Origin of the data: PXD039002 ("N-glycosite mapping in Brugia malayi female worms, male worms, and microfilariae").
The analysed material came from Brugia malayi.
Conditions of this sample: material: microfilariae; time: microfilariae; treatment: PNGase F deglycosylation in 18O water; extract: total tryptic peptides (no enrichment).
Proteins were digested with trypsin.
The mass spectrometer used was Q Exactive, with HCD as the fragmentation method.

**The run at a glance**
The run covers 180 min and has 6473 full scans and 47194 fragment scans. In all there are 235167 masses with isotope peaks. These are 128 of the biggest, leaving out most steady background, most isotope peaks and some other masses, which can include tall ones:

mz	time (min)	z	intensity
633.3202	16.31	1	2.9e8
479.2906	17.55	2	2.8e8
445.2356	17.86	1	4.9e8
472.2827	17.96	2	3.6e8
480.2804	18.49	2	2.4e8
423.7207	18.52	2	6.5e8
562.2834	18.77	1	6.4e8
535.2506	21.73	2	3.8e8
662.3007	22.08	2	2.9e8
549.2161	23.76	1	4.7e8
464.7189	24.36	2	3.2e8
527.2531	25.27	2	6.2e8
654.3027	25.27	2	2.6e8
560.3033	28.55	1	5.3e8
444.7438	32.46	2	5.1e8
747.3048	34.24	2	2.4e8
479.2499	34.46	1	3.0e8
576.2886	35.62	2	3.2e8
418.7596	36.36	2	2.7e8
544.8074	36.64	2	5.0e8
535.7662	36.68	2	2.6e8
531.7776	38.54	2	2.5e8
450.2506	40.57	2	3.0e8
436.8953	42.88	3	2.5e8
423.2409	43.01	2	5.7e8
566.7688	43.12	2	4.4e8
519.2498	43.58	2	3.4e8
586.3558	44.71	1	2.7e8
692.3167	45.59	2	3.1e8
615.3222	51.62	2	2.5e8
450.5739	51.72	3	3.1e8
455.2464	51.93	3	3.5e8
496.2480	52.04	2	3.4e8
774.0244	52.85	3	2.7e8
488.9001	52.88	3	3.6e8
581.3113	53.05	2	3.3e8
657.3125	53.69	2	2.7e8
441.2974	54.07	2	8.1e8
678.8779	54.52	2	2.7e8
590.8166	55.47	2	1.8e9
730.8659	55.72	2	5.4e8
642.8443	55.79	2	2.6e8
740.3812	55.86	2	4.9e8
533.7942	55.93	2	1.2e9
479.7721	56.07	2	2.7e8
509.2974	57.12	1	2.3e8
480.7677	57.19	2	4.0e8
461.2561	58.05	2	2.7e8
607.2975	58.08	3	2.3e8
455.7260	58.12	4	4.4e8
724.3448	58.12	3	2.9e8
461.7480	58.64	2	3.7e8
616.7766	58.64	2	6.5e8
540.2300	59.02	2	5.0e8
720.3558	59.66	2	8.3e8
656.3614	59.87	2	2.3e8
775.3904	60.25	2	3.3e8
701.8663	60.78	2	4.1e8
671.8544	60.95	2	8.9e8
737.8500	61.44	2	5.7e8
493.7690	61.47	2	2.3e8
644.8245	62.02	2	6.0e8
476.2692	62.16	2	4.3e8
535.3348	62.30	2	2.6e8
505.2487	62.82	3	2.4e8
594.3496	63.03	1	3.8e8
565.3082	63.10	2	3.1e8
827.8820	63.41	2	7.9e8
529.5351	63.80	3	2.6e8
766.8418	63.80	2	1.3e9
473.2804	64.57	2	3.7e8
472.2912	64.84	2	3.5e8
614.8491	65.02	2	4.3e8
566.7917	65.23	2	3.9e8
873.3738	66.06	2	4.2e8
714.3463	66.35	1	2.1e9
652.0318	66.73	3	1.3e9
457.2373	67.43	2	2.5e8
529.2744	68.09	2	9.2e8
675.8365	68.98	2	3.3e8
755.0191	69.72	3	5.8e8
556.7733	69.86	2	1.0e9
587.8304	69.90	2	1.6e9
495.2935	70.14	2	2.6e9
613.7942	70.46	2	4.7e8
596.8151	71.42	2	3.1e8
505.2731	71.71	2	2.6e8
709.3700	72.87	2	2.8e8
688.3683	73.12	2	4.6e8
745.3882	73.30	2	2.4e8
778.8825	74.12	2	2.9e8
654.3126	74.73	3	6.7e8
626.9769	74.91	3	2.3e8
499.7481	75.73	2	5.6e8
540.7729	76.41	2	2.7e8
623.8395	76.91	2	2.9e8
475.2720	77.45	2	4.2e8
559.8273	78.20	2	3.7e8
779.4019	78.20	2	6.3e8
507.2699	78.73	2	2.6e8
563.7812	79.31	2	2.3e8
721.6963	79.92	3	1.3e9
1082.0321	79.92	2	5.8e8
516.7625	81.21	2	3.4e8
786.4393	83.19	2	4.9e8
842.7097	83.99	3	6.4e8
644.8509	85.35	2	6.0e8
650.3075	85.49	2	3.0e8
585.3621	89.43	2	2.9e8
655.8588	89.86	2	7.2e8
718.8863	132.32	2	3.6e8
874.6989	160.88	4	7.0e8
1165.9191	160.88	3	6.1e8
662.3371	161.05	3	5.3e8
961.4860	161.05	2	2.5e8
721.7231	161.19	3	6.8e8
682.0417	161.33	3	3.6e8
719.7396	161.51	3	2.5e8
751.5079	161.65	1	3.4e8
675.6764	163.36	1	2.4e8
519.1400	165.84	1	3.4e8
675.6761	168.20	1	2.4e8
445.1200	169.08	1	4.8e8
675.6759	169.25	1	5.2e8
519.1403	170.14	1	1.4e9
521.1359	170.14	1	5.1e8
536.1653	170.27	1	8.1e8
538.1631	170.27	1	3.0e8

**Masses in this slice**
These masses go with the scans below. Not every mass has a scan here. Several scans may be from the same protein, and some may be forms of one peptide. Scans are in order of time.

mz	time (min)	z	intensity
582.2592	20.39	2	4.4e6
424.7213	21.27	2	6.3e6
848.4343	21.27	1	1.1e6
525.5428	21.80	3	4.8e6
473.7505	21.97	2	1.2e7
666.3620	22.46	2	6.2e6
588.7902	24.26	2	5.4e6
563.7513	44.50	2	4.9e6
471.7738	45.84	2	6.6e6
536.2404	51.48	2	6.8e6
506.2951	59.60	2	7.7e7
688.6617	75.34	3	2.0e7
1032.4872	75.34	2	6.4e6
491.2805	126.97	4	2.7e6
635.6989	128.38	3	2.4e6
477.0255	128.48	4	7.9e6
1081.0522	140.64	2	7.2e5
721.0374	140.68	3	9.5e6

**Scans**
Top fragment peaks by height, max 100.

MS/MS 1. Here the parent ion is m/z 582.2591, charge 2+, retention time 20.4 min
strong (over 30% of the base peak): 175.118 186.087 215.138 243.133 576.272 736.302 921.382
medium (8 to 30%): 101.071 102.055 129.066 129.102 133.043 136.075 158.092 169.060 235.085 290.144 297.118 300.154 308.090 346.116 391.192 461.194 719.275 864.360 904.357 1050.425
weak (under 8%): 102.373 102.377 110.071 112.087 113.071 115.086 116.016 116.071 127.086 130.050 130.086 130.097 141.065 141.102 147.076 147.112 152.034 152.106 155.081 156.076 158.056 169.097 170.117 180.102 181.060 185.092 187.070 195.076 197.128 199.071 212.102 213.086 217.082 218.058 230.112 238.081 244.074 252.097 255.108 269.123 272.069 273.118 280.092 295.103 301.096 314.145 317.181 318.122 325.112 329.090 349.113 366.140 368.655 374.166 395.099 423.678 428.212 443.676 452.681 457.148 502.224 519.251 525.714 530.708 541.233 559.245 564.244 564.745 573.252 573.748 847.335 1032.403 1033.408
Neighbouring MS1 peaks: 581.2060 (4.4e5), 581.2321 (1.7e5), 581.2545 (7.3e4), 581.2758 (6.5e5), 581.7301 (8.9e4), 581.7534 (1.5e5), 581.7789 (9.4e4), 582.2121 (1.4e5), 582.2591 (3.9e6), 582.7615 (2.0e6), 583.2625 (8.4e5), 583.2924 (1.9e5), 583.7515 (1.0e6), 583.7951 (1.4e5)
Candidates:
- LEGQC(+57.02)GQTDR, 99%
Source protein: Bm4095 (Bm1_17505, A0A1U7F3Q3)
Fragment annotation:
101.071 → imm. Q
102.055 → imm. E
112.087 → imm. R-NH3
133.043 → imm. C(cam)
158.092 → y1-NH3+
169.060 → internal EG-H2O
175.118 → y1+
186.087 → internal GQ
187.070 → internal EG
199.071 → internal TD-H2O
212.102 → internal QT-H2O
215.138 → a2+
217.082 → internal TD
218.058 → internal C(+57.02)G
230.112 → internal QT
243.133 → b2+
273.118 → y2-NH3+
290.144 → y2+
300.154 → b3+
346.116 → internal GQC(+57.02)
368.655 → y6++
374.166 → y3-NH3+
391.192 → y3+
423.678 → y7-H2O++
428.212 → b4+
452.681 → y8-NH3++
461.194 → y8++
502.224 → y4-NH3+
519.251 → y4+
525.714 → y9++
559.245 → y5-NH3+
573.252 → p-H2O++
573.748 → p-NH3++
576.272 → y5+
719.275 → y6-NH3+
736.302 → y6+
847.335 → y7-NH3+
864.360 → y7+
904.357 → y8-NH3+
921.382 → y8+
1050.425 → y9+

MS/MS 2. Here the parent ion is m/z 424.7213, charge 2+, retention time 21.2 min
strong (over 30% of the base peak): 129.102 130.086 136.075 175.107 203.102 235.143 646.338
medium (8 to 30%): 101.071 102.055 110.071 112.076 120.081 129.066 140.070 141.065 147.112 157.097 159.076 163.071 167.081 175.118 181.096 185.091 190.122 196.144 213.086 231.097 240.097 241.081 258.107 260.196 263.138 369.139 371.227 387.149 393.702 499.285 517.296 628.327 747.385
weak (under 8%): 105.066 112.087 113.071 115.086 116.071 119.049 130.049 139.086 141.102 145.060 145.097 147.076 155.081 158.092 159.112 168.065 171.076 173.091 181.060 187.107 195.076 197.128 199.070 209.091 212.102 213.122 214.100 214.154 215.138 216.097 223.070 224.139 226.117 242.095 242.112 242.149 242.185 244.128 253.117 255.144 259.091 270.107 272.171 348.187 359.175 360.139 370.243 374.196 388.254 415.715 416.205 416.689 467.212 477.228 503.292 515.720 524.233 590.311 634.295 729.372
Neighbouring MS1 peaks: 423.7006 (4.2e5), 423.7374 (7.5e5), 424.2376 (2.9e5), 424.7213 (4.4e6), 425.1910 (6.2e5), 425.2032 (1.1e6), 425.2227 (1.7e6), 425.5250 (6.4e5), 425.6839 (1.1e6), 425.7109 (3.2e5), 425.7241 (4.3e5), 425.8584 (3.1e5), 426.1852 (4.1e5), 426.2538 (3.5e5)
Candidates:
- TTEEQLK, 99%
Source protein: Bm4095 (Bm1_17505, A0A1U7F3Q3)
Fragment annotation:
101.071 → imm. Q
102.055 → imm. E
129.102 → y1-H2O+
130.086 → y1-NH3+
147.112 → y1+
175.107 → a2+
185.091 → b2-H2O+
203.102 → b2+
242.185 → y2-H2O+
260.196 → y2+
360.139 → internal TEE
369.139 → internal EEQ-H2O
370.243 → y3-H2O+
371.227 → y3-NH3+
374.196 → y6++
387.149 → internal EEQ
388.254 → y3+
415.715 → p-H2O++
416.205 → p-NH3++
499.285 → y4-H2O+
517.296 → y4+
628.327 → y5-H2O+
646.338 → y5+
729.372 → y6-H2O+
747.385 → y6+

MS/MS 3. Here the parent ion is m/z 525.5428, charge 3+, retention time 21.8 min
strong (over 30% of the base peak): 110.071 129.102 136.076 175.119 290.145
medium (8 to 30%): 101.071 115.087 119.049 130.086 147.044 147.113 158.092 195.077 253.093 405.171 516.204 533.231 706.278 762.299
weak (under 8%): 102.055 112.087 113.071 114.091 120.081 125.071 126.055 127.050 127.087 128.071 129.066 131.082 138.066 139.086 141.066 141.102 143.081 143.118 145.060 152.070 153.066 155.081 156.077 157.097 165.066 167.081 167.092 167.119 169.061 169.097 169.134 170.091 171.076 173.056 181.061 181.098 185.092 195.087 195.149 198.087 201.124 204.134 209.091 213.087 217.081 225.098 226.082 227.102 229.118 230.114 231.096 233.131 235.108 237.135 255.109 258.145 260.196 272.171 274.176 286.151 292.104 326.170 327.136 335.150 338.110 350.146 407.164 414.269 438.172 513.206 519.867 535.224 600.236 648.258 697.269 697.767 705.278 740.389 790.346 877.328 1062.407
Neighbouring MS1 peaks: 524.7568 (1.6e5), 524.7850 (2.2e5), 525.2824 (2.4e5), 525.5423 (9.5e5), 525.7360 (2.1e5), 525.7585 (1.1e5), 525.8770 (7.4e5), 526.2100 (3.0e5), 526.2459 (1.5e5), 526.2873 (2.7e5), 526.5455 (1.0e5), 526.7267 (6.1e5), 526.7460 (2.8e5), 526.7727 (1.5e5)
Candidates:
- YPDHGQDGGDQDDR, 99%
Source protein: Bm4095 (Bm1_17505, A0A1U7F3Q3)
Fragment annotation:
101.071 → imm. Q
110.071 → imm. H
112.087 → imm. R-NH3
136.076 → imm. Y
145.060 → internal DG-CO
158.092 → y1-NH3+
167.092 → internal HG-CO
173.056 → internal DG
175.119 → y1+
185.092 → internal PD-CO
195.087 → internal HG
213.087 → internal PD
225.098 → internal DH-CO
233.131 → a2+
253.093 → internal DH
290.145 → y2+
350.146 → internal PDH
405.171 → y3+
407.164 → b7++
438.172 → internal DHGQ
513.206 → b4+
516.204 → y4-NH3+
519.867 → p-NH3+++
533.231 → y4+
535.224 → internal PDHGQ
600.236 → y11++
648.258 → y5+
697.269 → y13-H2O++
697.767 → y13-NH3++
705.278 → y6+
706.278 → y13++
762.299 → y7+
877.328 → y8+
1062.407 → y10+

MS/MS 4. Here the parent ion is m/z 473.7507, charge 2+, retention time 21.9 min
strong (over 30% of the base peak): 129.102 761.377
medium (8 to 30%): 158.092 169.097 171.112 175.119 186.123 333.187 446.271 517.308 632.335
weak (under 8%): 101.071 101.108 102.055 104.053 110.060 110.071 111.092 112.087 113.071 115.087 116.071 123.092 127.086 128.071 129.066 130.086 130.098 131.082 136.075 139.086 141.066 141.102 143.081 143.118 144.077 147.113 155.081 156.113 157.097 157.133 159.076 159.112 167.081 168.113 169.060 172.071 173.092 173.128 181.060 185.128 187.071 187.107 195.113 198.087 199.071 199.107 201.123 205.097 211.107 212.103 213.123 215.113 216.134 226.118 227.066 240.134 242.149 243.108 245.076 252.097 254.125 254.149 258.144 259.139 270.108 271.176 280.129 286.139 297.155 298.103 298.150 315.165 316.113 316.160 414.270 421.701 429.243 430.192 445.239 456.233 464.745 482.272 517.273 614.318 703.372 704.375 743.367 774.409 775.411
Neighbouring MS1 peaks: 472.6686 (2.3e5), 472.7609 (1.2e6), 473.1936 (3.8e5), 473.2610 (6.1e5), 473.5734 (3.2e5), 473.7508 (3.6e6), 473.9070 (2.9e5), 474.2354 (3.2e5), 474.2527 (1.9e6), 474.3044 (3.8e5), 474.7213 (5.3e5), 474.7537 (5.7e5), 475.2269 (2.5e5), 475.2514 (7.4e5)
Candidates:
- GKEDALGTR, 99%
Source protein: rRNA 2'-O-methyltransferase fibrillarin (bma-fib-1, A0A0K0IZC8)
Fragment annotation:
101.108 → imm. K
102.055 → imm. E
112.087 → imm. R-NH3
131.082 → internal GT-CO
141.066 → internal GT-H2O
157.133 → internal AL-CO
158.092 → y1-NH3+
159.076 → internal GT
168.113 → b2-H2O+
169.097 → b2-NH3+
175.119 → y1+
185.128 → internal AL
186.123 → b2+
187.071 → internal DA
227.066 → internal ED-H2O
240.134 → internal KE-H2O
245.076 → internal ED
258.144 → internal KE
259.139 → y2-NH3+
297.155 → b3-H2O+
298.103 → internal EDA-H2O
315.165 → b3+
316.113 → internal EDA
316.160 → y3-NH3+
333.187 → y3+
429.243 → y4-NH3+
430.192 → b4+
445.239 → y8++
446.271 → y4+
464.745 → p-H2O++
517.308 → y5+
614.318 → b6+
632.335 → y6+
743.367 → y7-H2O+
761.377 → y7+
Probably mixed in: VAASVGNAQK, charge 2, m/z 472.76; its peaks: y1+ 147.113, b2+ 171.112, b3+ 242.149, y5+ 517.273, y7+ 703.372, y8+ 774.409

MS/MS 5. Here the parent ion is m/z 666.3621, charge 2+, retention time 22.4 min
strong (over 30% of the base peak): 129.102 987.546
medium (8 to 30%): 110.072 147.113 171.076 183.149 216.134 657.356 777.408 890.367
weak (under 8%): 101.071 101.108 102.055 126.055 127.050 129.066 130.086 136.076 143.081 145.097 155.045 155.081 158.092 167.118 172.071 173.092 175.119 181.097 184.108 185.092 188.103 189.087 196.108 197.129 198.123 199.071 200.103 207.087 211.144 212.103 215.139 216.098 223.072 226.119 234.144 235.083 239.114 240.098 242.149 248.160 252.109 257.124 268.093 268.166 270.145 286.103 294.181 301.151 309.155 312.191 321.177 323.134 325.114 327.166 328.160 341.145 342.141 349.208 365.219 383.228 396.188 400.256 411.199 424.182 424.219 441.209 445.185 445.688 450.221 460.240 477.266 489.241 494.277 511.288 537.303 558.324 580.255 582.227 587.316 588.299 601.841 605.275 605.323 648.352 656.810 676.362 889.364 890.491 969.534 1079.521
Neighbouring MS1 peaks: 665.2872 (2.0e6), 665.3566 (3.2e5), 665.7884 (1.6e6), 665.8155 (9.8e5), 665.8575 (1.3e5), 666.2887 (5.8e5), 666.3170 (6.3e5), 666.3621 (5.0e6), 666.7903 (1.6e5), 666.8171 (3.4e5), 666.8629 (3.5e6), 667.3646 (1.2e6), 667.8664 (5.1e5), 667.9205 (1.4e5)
Candidates: unknown

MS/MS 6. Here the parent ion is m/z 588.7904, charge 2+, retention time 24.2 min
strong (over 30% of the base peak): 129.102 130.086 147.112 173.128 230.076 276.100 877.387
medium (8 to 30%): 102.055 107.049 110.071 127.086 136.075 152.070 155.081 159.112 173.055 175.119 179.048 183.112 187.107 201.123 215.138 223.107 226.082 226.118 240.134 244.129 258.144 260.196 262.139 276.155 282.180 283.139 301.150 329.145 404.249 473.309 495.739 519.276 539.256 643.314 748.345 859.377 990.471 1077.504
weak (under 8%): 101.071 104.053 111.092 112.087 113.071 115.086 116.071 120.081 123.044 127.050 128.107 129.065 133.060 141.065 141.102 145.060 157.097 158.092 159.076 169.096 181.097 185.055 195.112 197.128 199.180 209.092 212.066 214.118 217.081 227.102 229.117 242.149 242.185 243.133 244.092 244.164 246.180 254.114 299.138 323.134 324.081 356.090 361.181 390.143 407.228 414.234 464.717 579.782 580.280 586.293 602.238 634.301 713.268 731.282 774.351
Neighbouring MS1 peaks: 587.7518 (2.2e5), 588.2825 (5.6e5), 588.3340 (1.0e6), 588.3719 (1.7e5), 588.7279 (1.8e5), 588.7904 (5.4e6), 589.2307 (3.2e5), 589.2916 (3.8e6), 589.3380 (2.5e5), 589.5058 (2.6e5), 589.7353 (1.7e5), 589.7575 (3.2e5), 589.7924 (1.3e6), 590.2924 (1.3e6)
Candidates:
- VSIENDDKEK, 99%
Source protein: rRNA 2'-O-methyltransferase fibrillarin (bma-fib-1, A0A0K0IZC8)
Fragment annotation:
102.055 → imm. E
129.102 → y1-H2O+
130.086 → y1-NH3+
147.112 → y1+
159.112 → a2+
169.096 → b2-H2O+
187.107 → b2+
258.144 → y2-H2O+
276.155 → y2+
282.180 → b3-H2O+
404.249 → y3+
495.739 → y8++
519.276 → y4+
539.256 → y9++
579.782 → p-H2O++
580.280 → p-NH3++
634.301 → y5+
748.345 → y6+
859.377 → y7-H2O+
877.387 → y7+
990.471 → y8+
1077.504 → y9+

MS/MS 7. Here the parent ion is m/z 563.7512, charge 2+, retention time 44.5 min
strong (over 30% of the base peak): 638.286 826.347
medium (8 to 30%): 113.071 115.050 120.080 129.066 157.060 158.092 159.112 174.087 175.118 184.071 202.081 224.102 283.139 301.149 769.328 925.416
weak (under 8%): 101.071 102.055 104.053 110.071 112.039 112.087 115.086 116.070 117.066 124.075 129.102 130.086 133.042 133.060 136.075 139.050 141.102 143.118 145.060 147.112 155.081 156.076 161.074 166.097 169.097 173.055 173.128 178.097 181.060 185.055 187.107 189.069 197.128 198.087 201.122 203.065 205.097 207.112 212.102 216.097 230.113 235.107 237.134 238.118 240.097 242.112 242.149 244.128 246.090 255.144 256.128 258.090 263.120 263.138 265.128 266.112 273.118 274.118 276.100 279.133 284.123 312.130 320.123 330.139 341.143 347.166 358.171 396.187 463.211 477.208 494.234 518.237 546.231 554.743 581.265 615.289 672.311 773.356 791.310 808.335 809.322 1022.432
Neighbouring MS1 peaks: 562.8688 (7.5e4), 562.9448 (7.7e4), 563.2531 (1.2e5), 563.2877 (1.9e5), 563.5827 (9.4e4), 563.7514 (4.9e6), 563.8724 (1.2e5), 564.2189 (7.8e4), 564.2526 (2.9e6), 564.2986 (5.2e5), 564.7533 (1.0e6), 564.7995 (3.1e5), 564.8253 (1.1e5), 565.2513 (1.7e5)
Candidates:
- NSVGMGSFGDR, 99%
Source protein: rRNA 2'-O-methyltransferase fibrillarin (bma-fib-1, A0A0K0IZC8)
Fragment annotation:
104.053 → imm. M
112.087 → imm. R-NH3
117.066 → internal GS-CO
120.080 → imm. F
145.060 → internal GS
158.092 → y1-NH3+
159.112 → internal SV-CO
161.074 → internal GM-CO
169.097 → internal SV-H2O
173.055 → internal GD
174.087 → a2+
175.118 → y1+
184.071 → b2-H2O+
185.055 → b2-NH3+
187.107 → internal SV
189.069 → internal GM
202.081 → b2+
205.097 → internal FG
207.112 → internal SF-CO
235.107 → internal SF
244.128 → internal SVG
246.090 → internal GMG
258.090 → internal MGS-H2O
273.118 → y2-NH3+
276.100 → internal MGS
283.139 → b3-H2O+
284.123 → b3-NH3+
301.149 → b3+
320.123 → internal FGD
330.139 → y3-NH3+
341.143 → b4-NH3+
347.166 → y3+
358.171 → b4+
463.211 → y9++
477.208 → y4-NH3+
494.234 → y4+
518.237 → a6+
546.231 → b6+
554.743 → p-H2O++
581.265 → y5+
638.286 → y6+
769.328 → y7+
808.335 → y8-H2O+
809.322 → y8-NH3+
826.347 → y8+
925.416 → y9+

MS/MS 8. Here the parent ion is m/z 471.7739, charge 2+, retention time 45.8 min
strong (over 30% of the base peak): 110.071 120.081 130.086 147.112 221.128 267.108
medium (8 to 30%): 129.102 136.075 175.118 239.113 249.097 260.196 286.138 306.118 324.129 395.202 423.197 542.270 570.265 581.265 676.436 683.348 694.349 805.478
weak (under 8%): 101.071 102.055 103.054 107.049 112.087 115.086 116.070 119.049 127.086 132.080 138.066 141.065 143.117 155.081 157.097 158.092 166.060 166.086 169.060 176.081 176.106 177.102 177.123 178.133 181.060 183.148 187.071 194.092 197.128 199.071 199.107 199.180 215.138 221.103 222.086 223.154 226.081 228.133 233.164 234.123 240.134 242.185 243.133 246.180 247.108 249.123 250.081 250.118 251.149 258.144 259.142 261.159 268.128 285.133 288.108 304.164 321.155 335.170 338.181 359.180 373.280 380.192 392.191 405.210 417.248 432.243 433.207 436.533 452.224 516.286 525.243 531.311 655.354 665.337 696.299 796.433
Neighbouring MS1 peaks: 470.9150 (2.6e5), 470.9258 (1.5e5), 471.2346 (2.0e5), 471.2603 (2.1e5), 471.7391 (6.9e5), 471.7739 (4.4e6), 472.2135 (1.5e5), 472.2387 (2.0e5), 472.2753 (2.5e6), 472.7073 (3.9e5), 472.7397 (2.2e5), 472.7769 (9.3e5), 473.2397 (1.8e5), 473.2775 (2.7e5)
Candidates:
- HEGVFIIK, 99%
Source protein: rRNA 2'-O-methyltransferase fibrillarin (bma-fib-1, A0A0K0IZC8)
Fragment annotation:
102.055 → imm. E
110.071 → imm. H
120.081 → imm. F
129.102 → y1-H2O+
130.086 → y1-NH3+
147.112 → y1+
157.097 → internal GV
169.060 → internal EG-H2O
187.071 → internal EG
233.164 → internal FI-CO
239.113 → a2+
242.185 → y2-H2O+
249.097 → b2-H2O+
260.196 → y2+
261.159 → internal FI
267.108 → b2+
268.128 → internal EGV-H2O
286.138 → internal EGV
304.164 → internal GVF
306.118 → b3-H2O+
324.129 → b3+
373.280 → y3+
395.202 → a4+
417.248 → internal GVFI
423.197 → b4+
433.207 → internal EGVF
542.270 → a5+
570.265 → b5+
655.354 → a6+
665.337 → b6-H2O+
676.436 → y6+
683.348 → b6+
796.433 → b7+
805.478 → y7+

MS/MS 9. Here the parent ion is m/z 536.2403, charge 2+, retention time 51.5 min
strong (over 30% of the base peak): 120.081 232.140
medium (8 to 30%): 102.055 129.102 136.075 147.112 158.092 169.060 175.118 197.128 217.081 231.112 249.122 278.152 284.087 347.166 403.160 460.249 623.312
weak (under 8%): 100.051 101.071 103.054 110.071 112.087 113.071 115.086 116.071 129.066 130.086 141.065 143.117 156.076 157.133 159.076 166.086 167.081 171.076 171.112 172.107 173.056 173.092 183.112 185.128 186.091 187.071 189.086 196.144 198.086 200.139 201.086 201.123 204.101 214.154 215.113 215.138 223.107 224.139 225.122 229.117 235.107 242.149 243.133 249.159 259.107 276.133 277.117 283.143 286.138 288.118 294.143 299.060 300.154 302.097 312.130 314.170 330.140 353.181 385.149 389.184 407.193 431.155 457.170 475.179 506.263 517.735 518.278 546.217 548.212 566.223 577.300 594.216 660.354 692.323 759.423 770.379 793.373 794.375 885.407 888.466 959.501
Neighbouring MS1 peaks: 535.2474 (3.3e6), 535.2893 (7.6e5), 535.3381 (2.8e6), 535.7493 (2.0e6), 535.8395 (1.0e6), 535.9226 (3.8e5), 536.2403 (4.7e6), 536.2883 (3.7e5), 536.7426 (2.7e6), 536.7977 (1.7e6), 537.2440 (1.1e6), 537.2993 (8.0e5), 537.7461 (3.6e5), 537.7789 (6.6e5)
Candidates:
- EGDFYIDGR, 99%
Source protein: Bm4095 (Bm1_17505, A0A1U7F3Q3)
Fragment annotation:
102.055 → a1+
112.087 → imm. R-NH3
120.081 → imm. F
136.075 → imm. Y
158.092 → y1-NH3+
159.076 → a2+
169.060 → b2-H2O+
173.056 → internal GD
175.118 → y1+
187.071 → b2+
201.123 → internal ID-CO
215.113 → y2-NH3+
229.117 → internal ID
232.140 → y2+
284.087 → b3-H2O+
286.138 → internal IDG
302.097 → b3+
330.140 → y3-NH3+
347.166 → y3+
431.155 → b4-H2O+
460.249 → y4+
594.216 → b5-H2O+
623.312 → y5+
770.379 → y6+
885.407 → y7+

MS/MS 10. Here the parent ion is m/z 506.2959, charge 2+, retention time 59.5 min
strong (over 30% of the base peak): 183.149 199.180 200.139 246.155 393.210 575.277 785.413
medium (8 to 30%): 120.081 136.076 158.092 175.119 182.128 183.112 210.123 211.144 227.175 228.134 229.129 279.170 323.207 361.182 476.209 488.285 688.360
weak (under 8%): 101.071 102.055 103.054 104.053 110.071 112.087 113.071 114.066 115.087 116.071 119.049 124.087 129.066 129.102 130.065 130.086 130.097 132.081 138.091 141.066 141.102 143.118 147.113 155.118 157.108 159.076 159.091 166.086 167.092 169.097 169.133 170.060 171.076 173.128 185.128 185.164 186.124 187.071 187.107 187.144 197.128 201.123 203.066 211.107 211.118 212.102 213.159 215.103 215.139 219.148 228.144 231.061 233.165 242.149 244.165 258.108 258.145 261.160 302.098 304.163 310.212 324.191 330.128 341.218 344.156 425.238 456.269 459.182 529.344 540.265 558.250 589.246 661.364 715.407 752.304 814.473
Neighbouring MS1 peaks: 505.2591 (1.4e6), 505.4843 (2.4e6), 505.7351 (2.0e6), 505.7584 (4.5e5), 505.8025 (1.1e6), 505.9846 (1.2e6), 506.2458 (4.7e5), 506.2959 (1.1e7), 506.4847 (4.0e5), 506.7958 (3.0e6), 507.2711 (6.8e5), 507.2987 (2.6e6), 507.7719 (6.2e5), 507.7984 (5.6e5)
Candidates:
- IIPIVDDAR, 99%
Source protein: rRNA 2'-O-methyltransferase fibrillarin (bma-fib-1, A0A0K0IZC8)
Fragment annotation:
112.087 → imm. R-NH3
157.108 → y1-H2O+
158.092 → y1-NH3+
159.076 → internal DA-CO
175.119 → y1+
183.149 → internal IP-CO
185.164 → internal IV-CO
187.071 → internal DA
187.107 → internal VD-CO
199.180 → a2+
203.066 → internal DD-CO
211.144 → internal IP
213.159 → internal IV
215.103 → internal VD
227.175 → b2+
228.144 → y2-H2O+
229.129 → y2-NH3+
231.061 → internal DD
246.155 → y2+
302.098 → internal DDA
310.212 → internal PIV
330.128 → internal VDD
344.156 → y3-NH3+
361.182 → y3+
393.210 → y7++
425.238 → internal PIVD
459.182 → y4-NH3+
476.209 → y4+
540.265 → internal PIVDD
558.250 → y5-NH3+
575.277 → y5+
688.360 → y6+
785.413 → y7+

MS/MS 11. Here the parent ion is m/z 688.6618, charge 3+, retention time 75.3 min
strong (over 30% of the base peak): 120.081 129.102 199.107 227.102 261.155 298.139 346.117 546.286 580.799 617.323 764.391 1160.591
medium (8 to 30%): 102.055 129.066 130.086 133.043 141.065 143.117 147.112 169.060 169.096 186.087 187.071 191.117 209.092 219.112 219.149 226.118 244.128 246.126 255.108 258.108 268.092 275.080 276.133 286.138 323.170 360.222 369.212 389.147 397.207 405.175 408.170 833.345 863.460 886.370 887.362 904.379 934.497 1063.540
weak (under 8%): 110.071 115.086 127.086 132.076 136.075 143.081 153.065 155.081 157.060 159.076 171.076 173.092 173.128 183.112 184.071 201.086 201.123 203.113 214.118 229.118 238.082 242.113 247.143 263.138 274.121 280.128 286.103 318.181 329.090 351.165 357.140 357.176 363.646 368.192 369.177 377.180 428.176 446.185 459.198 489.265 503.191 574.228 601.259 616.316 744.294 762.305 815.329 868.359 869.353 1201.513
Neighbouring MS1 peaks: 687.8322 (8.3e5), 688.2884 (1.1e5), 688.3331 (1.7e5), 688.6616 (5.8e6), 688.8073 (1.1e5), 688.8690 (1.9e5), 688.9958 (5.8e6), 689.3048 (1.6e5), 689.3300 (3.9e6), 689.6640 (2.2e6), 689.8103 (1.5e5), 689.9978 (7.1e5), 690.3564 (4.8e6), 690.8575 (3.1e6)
Candidates:
- ANC(+57.02)IDSTAAPEAVFAGEVNK, 99%
Source protein: rRNA 2'-O-methyltransferase fibrillarin (bma-fib-1, A0A0K0IZC8)
Fragment annotation:
102.055 → imm. E
115.086 → internal AA-CO
120.081 → imm. F
129.066 → internal AG
129.102 → y1-H2O+
130.086 → y1-NH3+
133.043 → imm. C(cam)
143.081 → internal AA
147.112 → y1+
155.081 → internal TA-H2O
159.076 → internal GE-CO
169.060 → b2-NH3+
169.096 → internal AP
173.092 → internal TA
186.087 → b2+
187.071 → internal GE
191.117 → internal FA-CO
199.107 → internal PE-CO
201.086 → internal EA
201.123 → internal ID-CO
209.092 → internal PE-H2O
214.118 → internal VN
219.112 → internal FA
219.149 → internal VF-CO
227.102 → internal PE
229.118 → internal ID
244.128 → y2-NH3+
246.126 → internal C(+57.02)I-CO
247.143 → internal VF
258.108 → internal AGE
261.155 → y2+
274.121 → internal C(+57.02)I
275.080 → internal NC(+57.02)
276.133 → internal FAG
280.128 → internal APE-H2O
286.138 → internal GEV
298.139 → internal APE
318.181 → internal AVF
329.090 → b3-NH3+
346.117 → b3+
357.176 → internal AGEV
360.222 → y3+
369.177 → internal AAPE
389.147 → internal C(+57.02)ID
397.207 → internal PEAV
405.175 → internal FAGE
459.198 → b4+
489.265 → y4+
503.191 → internal NC(+57.02)ID
546.286 → y5+
574.228 → b5+
580.799 → y11++
616.316 → y12++
617.323 → y6+
744.294 → b7-H2O+
762.305 → b7+
764.391 → y7+
815.329 → b8-H2O+
833.345 → b8+
863.460 → y8+
886.370 → b9-H2O+
904.379 → b9+
934.497 → y9+
1063.540 → y10+
1160.591 → y11+
1201.513 → b12+

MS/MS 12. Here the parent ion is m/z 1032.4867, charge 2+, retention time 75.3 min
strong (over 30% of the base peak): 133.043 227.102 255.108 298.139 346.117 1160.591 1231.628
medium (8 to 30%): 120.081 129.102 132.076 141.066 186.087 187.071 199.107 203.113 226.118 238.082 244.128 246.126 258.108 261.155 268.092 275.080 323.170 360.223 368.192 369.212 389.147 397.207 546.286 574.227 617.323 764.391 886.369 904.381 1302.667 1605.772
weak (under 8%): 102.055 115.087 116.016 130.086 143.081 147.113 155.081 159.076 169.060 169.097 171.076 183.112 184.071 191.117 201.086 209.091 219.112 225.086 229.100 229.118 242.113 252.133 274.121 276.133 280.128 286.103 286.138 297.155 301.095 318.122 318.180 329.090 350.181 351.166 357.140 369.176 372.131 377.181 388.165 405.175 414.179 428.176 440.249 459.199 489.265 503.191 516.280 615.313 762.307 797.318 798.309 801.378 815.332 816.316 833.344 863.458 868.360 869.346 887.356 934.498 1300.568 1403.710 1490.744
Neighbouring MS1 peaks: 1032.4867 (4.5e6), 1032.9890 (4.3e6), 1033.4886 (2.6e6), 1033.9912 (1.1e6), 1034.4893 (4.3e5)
The same neutral mass as scan 11, at another charge and at about the same time. The peaks in common include that scan's y3+, y4+, y5+, y6+, y7+, y8+, y9+ and y11+.
Candidates:
- ANC(+57.02)IDSTAAPEAVFAGEVNK, 99%
Source protein: rRNA 2'-O-methyltransferase fibrillarin (bma-fib-1, A0A0K0IZC8)
Fragment annotation:
102.055 → imm. E
115.087 → internal AA-CO
120.081 → imm. F
129.102 → y1-H2O+
130.086 → y1-NH3+
133.043 → imm. C(cam)
143.081 → internal AA
147.113 → y1+
159.076 → internal GE-CO
169.060 → b2-NH3+
169.097 → internal AP
186.087 → b2+
187.071 → internal GE
191.117 → internal FA-CO
199.107 → internal PE-CO
201.086 → internal EA
209.091 → internal PE-H2O
219.112 → internal FA
227.102 → internal PE
229.118 → internal ID
244.128 → y2-NH3+
246.126 → internal C(+57.02)I-CO
258.108 → internal AGE
261.155 → y2+
274.121 → internal C(+57.02)I
275.080 → internal NC(+57.02)
276.133 → internal FAG
280.128 → internal APE-H2O
286.138 → internal GEV
298.139 → internal APE
318.122 → a3+
318.180 → internal AVF
329.090 → b3-NH3+
346.117 → b3+
360.223 → y3+
369.176 → internal AAPE
388.165 → internal NC(+57.02)I
389.147 → internal C(+57.02)ID
397.207 → internal PEAV
405.175 → internal FAGE
459.199 → b4+
489.265 → y4+
503.191 → internal NC(+57.02)ID
546.286 → y5+
574.227 → b5+
615.313 → internal PEAVFA
617.323 → y6+
762.307 → b7+
764.391 → y7+
815.332 → b8-H2O+
816.316 → b8-NH3+
833.344 → b8+
863.458 → y8+
886.369 → b9-H2O+
887.356 → b9-NH3+
904.381 → b9+
934.498 → y9+
1160.591 → y11+
1231.628 → y12+
1302.667 → y13+
1403.710 → y14+
1490.744 → y15+
1605.772 → y16+

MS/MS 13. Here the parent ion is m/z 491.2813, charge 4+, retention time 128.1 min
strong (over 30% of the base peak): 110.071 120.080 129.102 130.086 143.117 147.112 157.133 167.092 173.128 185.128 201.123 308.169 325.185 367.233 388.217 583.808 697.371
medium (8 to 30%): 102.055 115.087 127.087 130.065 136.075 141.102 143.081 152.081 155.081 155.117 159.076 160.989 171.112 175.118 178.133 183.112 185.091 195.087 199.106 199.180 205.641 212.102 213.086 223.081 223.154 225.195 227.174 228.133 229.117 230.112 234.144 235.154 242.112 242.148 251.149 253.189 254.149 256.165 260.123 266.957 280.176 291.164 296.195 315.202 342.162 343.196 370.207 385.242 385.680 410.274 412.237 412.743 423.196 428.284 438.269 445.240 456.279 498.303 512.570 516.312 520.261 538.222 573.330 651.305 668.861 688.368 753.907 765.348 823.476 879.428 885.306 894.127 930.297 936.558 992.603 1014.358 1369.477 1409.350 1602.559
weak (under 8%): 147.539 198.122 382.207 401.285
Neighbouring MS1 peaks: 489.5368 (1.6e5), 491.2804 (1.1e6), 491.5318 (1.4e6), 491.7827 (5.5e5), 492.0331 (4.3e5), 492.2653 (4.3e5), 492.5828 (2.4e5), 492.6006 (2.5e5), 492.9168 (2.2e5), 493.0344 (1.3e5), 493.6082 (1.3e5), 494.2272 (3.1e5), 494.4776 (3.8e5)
Candidates:
- LAASILGGLDDIH(+57.02)IKPGSK, 80%
- LAASILGGLDDIHIK(+57.02)PGSK, 5%
Source protein: rRNA 2'-O-methyltransferase fibrillarin (bma-fib-1, A0A0K0IZC8)
Fragment annotation, taking the likeliest candidate:
110.071 → imm. H
129.102 → y1-H2O+
130.086 → y1-NH3+
147.112 → y1+
157.133 → a2+
185.128 → b2+
212.102 → internal AAS-H2O
228.133 → internal LGG
230.112 → internal AAS
234.144 → y2+
242.112 → internal PGS
256.165 → b3+
291.164 → y3+
315.202 → y6++
325.185 → b4-H2O+
343.196 → b4+
370.207 → y4-H2O+
385.242 → internal ASIL
388.217 → y4+
412.237 → y7++
423.196 → internal DIH(+57.02)
428.284 → a5+
438.269 → b5-H2O+
456.279 → b5+
498.303 → y5-H2O+
516.312 → y5+
538.222 → internal DDIH(+57.02)
583.808 → y10++
668.861 → y12++
688.368 → y13-H2O++
697.371 → y13++
753.907 → y14++
823.476 → y7+
936.558 → y8+

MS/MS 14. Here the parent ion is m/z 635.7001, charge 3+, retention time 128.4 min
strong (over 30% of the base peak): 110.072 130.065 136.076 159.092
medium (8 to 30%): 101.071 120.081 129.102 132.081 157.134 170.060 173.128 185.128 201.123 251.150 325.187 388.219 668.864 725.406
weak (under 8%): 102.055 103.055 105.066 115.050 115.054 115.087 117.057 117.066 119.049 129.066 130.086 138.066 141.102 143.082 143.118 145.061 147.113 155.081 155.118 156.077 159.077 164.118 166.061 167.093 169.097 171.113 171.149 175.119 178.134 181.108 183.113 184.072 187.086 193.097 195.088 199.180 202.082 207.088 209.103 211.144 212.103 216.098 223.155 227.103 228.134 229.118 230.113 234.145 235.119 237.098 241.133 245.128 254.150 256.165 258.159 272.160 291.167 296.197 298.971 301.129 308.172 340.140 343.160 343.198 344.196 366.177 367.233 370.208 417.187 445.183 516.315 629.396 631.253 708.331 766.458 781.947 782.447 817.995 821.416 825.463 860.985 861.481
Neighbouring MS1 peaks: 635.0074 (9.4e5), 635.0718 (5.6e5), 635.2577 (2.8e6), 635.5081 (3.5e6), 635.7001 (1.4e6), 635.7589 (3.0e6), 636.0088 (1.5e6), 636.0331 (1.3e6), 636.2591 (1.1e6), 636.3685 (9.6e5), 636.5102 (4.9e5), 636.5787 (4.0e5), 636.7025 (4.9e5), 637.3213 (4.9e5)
Candidates:
- LAASILGGLDDIHIKPGSK, 99%
Source protein: rRNA 2'-O-methyltransferase fibrillarin (bma-fib-1, A0A0K0IZC8)
Fragment annotation:
110.072 → imm. H
129.102 → y1-H2O+
130.086 → y1-NH3+
147.113 → y1+
157.134 → a2+
185.128 → b2+
212.103 → internal AAS-H2O
228.134 → internal LGG
230.113 → internal AAS
234.145 → y2+
254.150 → internal ASI-H2O
256.165 → b3+
272.160 → internal ASI
291.167 → y3+
325.187 → b4-H2O+
343.160 → internal GGLD
343.198 → b4+
366.177 → internal DIH
370.208 → y4-H2O+
388.219 → y4+
516.315 → y5+
629.396 → y6+
668.864 → y13++
725.406 → y14++
766.458 → y7+
781.947 → y15++
782.447 → y15++ M+1
825.463 → y16++
860.985 → y17++
861.481 → y17++ M+1

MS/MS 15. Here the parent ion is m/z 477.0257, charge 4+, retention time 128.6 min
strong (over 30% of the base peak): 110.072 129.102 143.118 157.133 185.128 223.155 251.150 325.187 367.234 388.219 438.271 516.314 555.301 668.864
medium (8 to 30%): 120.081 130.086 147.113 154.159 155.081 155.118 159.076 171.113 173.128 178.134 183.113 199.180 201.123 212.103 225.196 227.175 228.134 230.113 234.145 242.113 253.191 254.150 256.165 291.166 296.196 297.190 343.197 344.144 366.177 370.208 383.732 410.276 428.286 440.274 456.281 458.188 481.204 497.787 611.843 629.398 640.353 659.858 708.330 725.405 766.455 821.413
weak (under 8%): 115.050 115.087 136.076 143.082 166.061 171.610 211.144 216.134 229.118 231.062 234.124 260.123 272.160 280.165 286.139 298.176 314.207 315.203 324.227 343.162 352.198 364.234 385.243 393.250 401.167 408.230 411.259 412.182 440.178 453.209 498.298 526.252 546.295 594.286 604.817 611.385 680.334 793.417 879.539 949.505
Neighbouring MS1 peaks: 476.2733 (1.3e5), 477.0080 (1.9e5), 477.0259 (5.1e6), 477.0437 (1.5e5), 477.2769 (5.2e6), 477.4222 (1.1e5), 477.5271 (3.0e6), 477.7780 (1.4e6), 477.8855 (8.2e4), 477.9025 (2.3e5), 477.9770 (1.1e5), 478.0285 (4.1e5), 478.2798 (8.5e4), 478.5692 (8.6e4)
Same neutral mass as scan 14, at another charge and at about the same time. Recurring here: that scan's y2+, y3+, y4+, y5+, y6+, y7+, y13++ and y14++.
Candidates:
- LAASILGGLDDIHIKPGSK, 99%
Source protein: rRNA 2'-O-methyltransferase fibrillarin (bma-fib-1, A0A0K0IZC8)
Fragment annotation:
110.072 → imm. H
115.050 → internal GG
115.087 → internal AA-CO
129.102 → y1-H2O+
130.086 → y1-NH3+
143.082 → internal AA
143.118 → internal LG-CO
147.113 → y1+
155.081 → internal PG
157.133 → a2+
159.076 → internal AS
171.113 → internal LG
173.128 → internal SI-CO
183.113 → internal SI-H2O
185.128 → b2+
199.180 → internal IL-CO
201.123 → internal SI
212.103 → internal AAS-H2O
216.134 → y2-H2O+
223.155 → internal IH-CO
227.175 → internal IL
228.134 → internal LGG
229.118 → internal LD
230.113 → internal AAS
231.062 → internal DD
234.145 → y2+
242.113 → internal PGS
251.150 → internal IH
254.150 → internal ASI-H2O
256.165 → b3+
272.160 → internal ASI
286.139 → internal GLD
291.166 → y3+
296.196 → internal SIL-H2O
314.207 → internal SIL
315.203 → y6++
325.187 → b4-H2O+
343.162 → internal GGLD
343.197 → b4+
344.144 → internal LDD
364.234 → internal IHI
366.177 → internal DIH
370.208 → y4-H2O+
383.732 → y7++
385.243 → internal ASIL
388.219 → y4+
401.167 → internal GLDD
408.230 → y11+++
428.286 → a5+
438.271 → b5-H2O+
440.274 → y8++
456.281 → b5+
481.204 → internal DDIH
497.787 → y9++
498.298 → y5-H2O+
516.314 → y5+
546.295 → y10-H2O++
555.301 → y10++
611.385 → y6-H2O+
611.843 → y11++
629.398 → y6+
640.353 → y12++
659.858 → y13-H2O++
668.864 → y13++
725.405 → y14++
766.455 → y7+
879.539 → y8+

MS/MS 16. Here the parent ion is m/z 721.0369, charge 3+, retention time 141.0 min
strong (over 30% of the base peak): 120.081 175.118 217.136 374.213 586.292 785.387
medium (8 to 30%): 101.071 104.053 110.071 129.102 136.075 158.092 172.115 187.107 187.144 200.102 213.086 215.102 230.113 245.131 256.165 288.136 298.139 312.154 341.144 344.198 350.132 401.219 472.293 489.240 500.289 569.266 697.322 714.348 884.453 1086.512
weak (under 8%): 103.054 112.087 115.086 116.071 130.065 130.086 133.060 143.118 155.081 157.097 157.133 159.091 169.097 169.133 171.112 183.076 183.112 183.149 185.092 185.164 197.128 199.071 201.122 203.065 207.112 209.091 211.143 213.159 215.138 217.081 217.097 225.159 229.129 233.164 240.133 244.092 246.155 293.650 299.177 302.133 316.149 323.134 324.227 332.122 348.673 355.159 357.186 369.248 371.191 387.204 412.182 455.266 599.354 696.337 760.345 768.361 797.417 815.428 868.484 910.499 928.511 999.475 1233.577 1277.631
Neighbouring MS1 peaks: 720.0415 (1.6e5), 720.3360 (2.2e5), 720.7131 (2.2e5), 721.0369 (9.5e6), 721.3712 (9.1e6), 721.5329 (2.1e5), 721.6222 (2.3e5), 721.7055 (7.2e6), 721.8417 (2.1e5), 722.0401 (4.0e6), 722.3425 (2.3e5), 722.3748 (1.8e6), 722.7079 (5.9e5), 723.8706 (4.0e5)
Candidates:
- MLVGVVDTIFSDVAQPDQAR, 99%
Source protein: rRNA 2'-O-methyltransferase fibrillarin (bma-fib-1, A0A0K0IZC8)
Fragment annotation:
101.071 → imm. Q
104.053 → imm. M
112.087 → imm. R-NH3
120.081 → imm. F
129.102 → internal VG-CO
143.118 → internal VA-CO
157.097 → internal VG
158.092 → y1-NH3+
171.112 → internal VA
175.118 → y1+
185.092 → internal PD-CO
185.164 → internal LV-CO
187.107 → internal VD-CO
187.144 → internal TI-CO
197.128 → internal TI-H2O
199.071 → internal DT-H2O
200.102 → internal AQ
203.065 → internal SD
213.086 → internal PD
213.159 → internal LV
215.102 → internal VD
215.138 → internal TI
217.081 → internal DT
217.136 → a2+
229.129 → y2-NH3+
244.092 → internal DQ
245.131 → b2+
246.155 → y2+
256.165 → internal VGV
293.650 → y5++
298.139 → internal VDT-H2O
302.133 → internal SDV
316.149 → internal VDT
332.122 → internal FSD-H2O
341.144 → internal QPD
344.198 → b3+
348.673 → y6-H2O++
350.132 → internal FSD
357.186 → y3-NH3+
369.248 → internal LVGV
371.191 → internal GVVD
374.213 → y3+
401.219 → b4+
412.182 → internal AQPD
472.293 → a5+
489.240 → y4+
500.289 → b5+
569.266 → y5-NH3+
586.292 → y5+
599.354 → b6+
696.337 → y6-H2O+
697.322 → y6-NH3+
714.348 → y6+
768.361 → y7-NH3+
785.387 → y7+
797.417 → b8-H2O+
815.428 → b8+
884.453 → y8+
910.499 → b9-H2O+
928.511 → b9+
999.475 → y9+
1086.512 → y10+
1233.577 → y11+
1277.631 → b12+

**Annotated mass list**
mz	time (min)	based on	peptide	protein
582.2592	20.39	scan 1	LEGQC(+57.02)GQTDR	Bm4095 (A0A1U7F3Q3)
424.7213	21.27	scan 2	TTEEQLK	Bm4095 (A0A1U7F3Q3)
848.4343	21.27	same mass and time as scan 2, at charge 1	TTEEQLK	Bm4095 (A0A1U7F3Q3)
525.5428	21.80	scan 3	YPDHGQDGGDQDDR	Bm4095 (A0A1U7F3Q3)
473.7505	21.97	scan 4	GKEDALGTR	bma-fib-1
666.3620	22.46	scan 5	unlabelled	-
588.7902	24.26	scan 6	VSIENDDKEK	bma-fib-1
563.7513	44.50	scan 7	NSVGMGSFGDR	bma-fib-1
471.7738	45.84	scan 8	HEGVFIIK	bma-fib-1
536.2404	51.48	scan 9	EGDFYIDGR	Bm4095 (A0A1U7F3Q3)
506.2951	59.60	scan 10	IIPIVDDAR	bma-fib-1
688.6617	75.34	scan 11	ANC(+57.02)IDSTAAPEAVFAGEVNK	bma-fib-1
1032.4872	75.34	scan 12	ANC(+57.02)IDSTAAPEAVFAGEVNK	bma-fib-1
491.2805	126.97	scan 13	LAASILGGLDDIH(+57.02)IKPGSK (site uncertain)	bma-fib-1
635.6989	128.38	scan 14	LAASILGGLDDIHIKPGSK	bma-fib-1
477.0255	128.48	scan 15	LAASILGGLDDIHIKPGSK	bma-fib-1
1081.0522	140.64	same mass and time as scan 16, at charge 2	MLVGVVDTIFSDVAQPDQAR	bma-fib-1
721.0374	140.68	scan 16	MLVGVVDTIFSDVAQPDQAR	bma-fib-1

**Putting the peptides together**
- Scans 1, 2, 3 and 9: 4 peptides of Bm4095 (Bm1_17505, A0A1U7F3Q3). These scans cover residues 134-143, 159-165, 208-216 and 222-235 of its 408 residues.
- Scans 4, 6, 7, 8, 10, 11, 12, 13, 14, 15 and 16: 8 peptides of rRNA 2'-O-methyltransferase fibrillarin (bma-fib-1, A0A0K0IZC8). These scans cover residues 55-65, 120-136, 150-159, 172-190, 238-246, 253-272 and 294-313 of its 349 residues.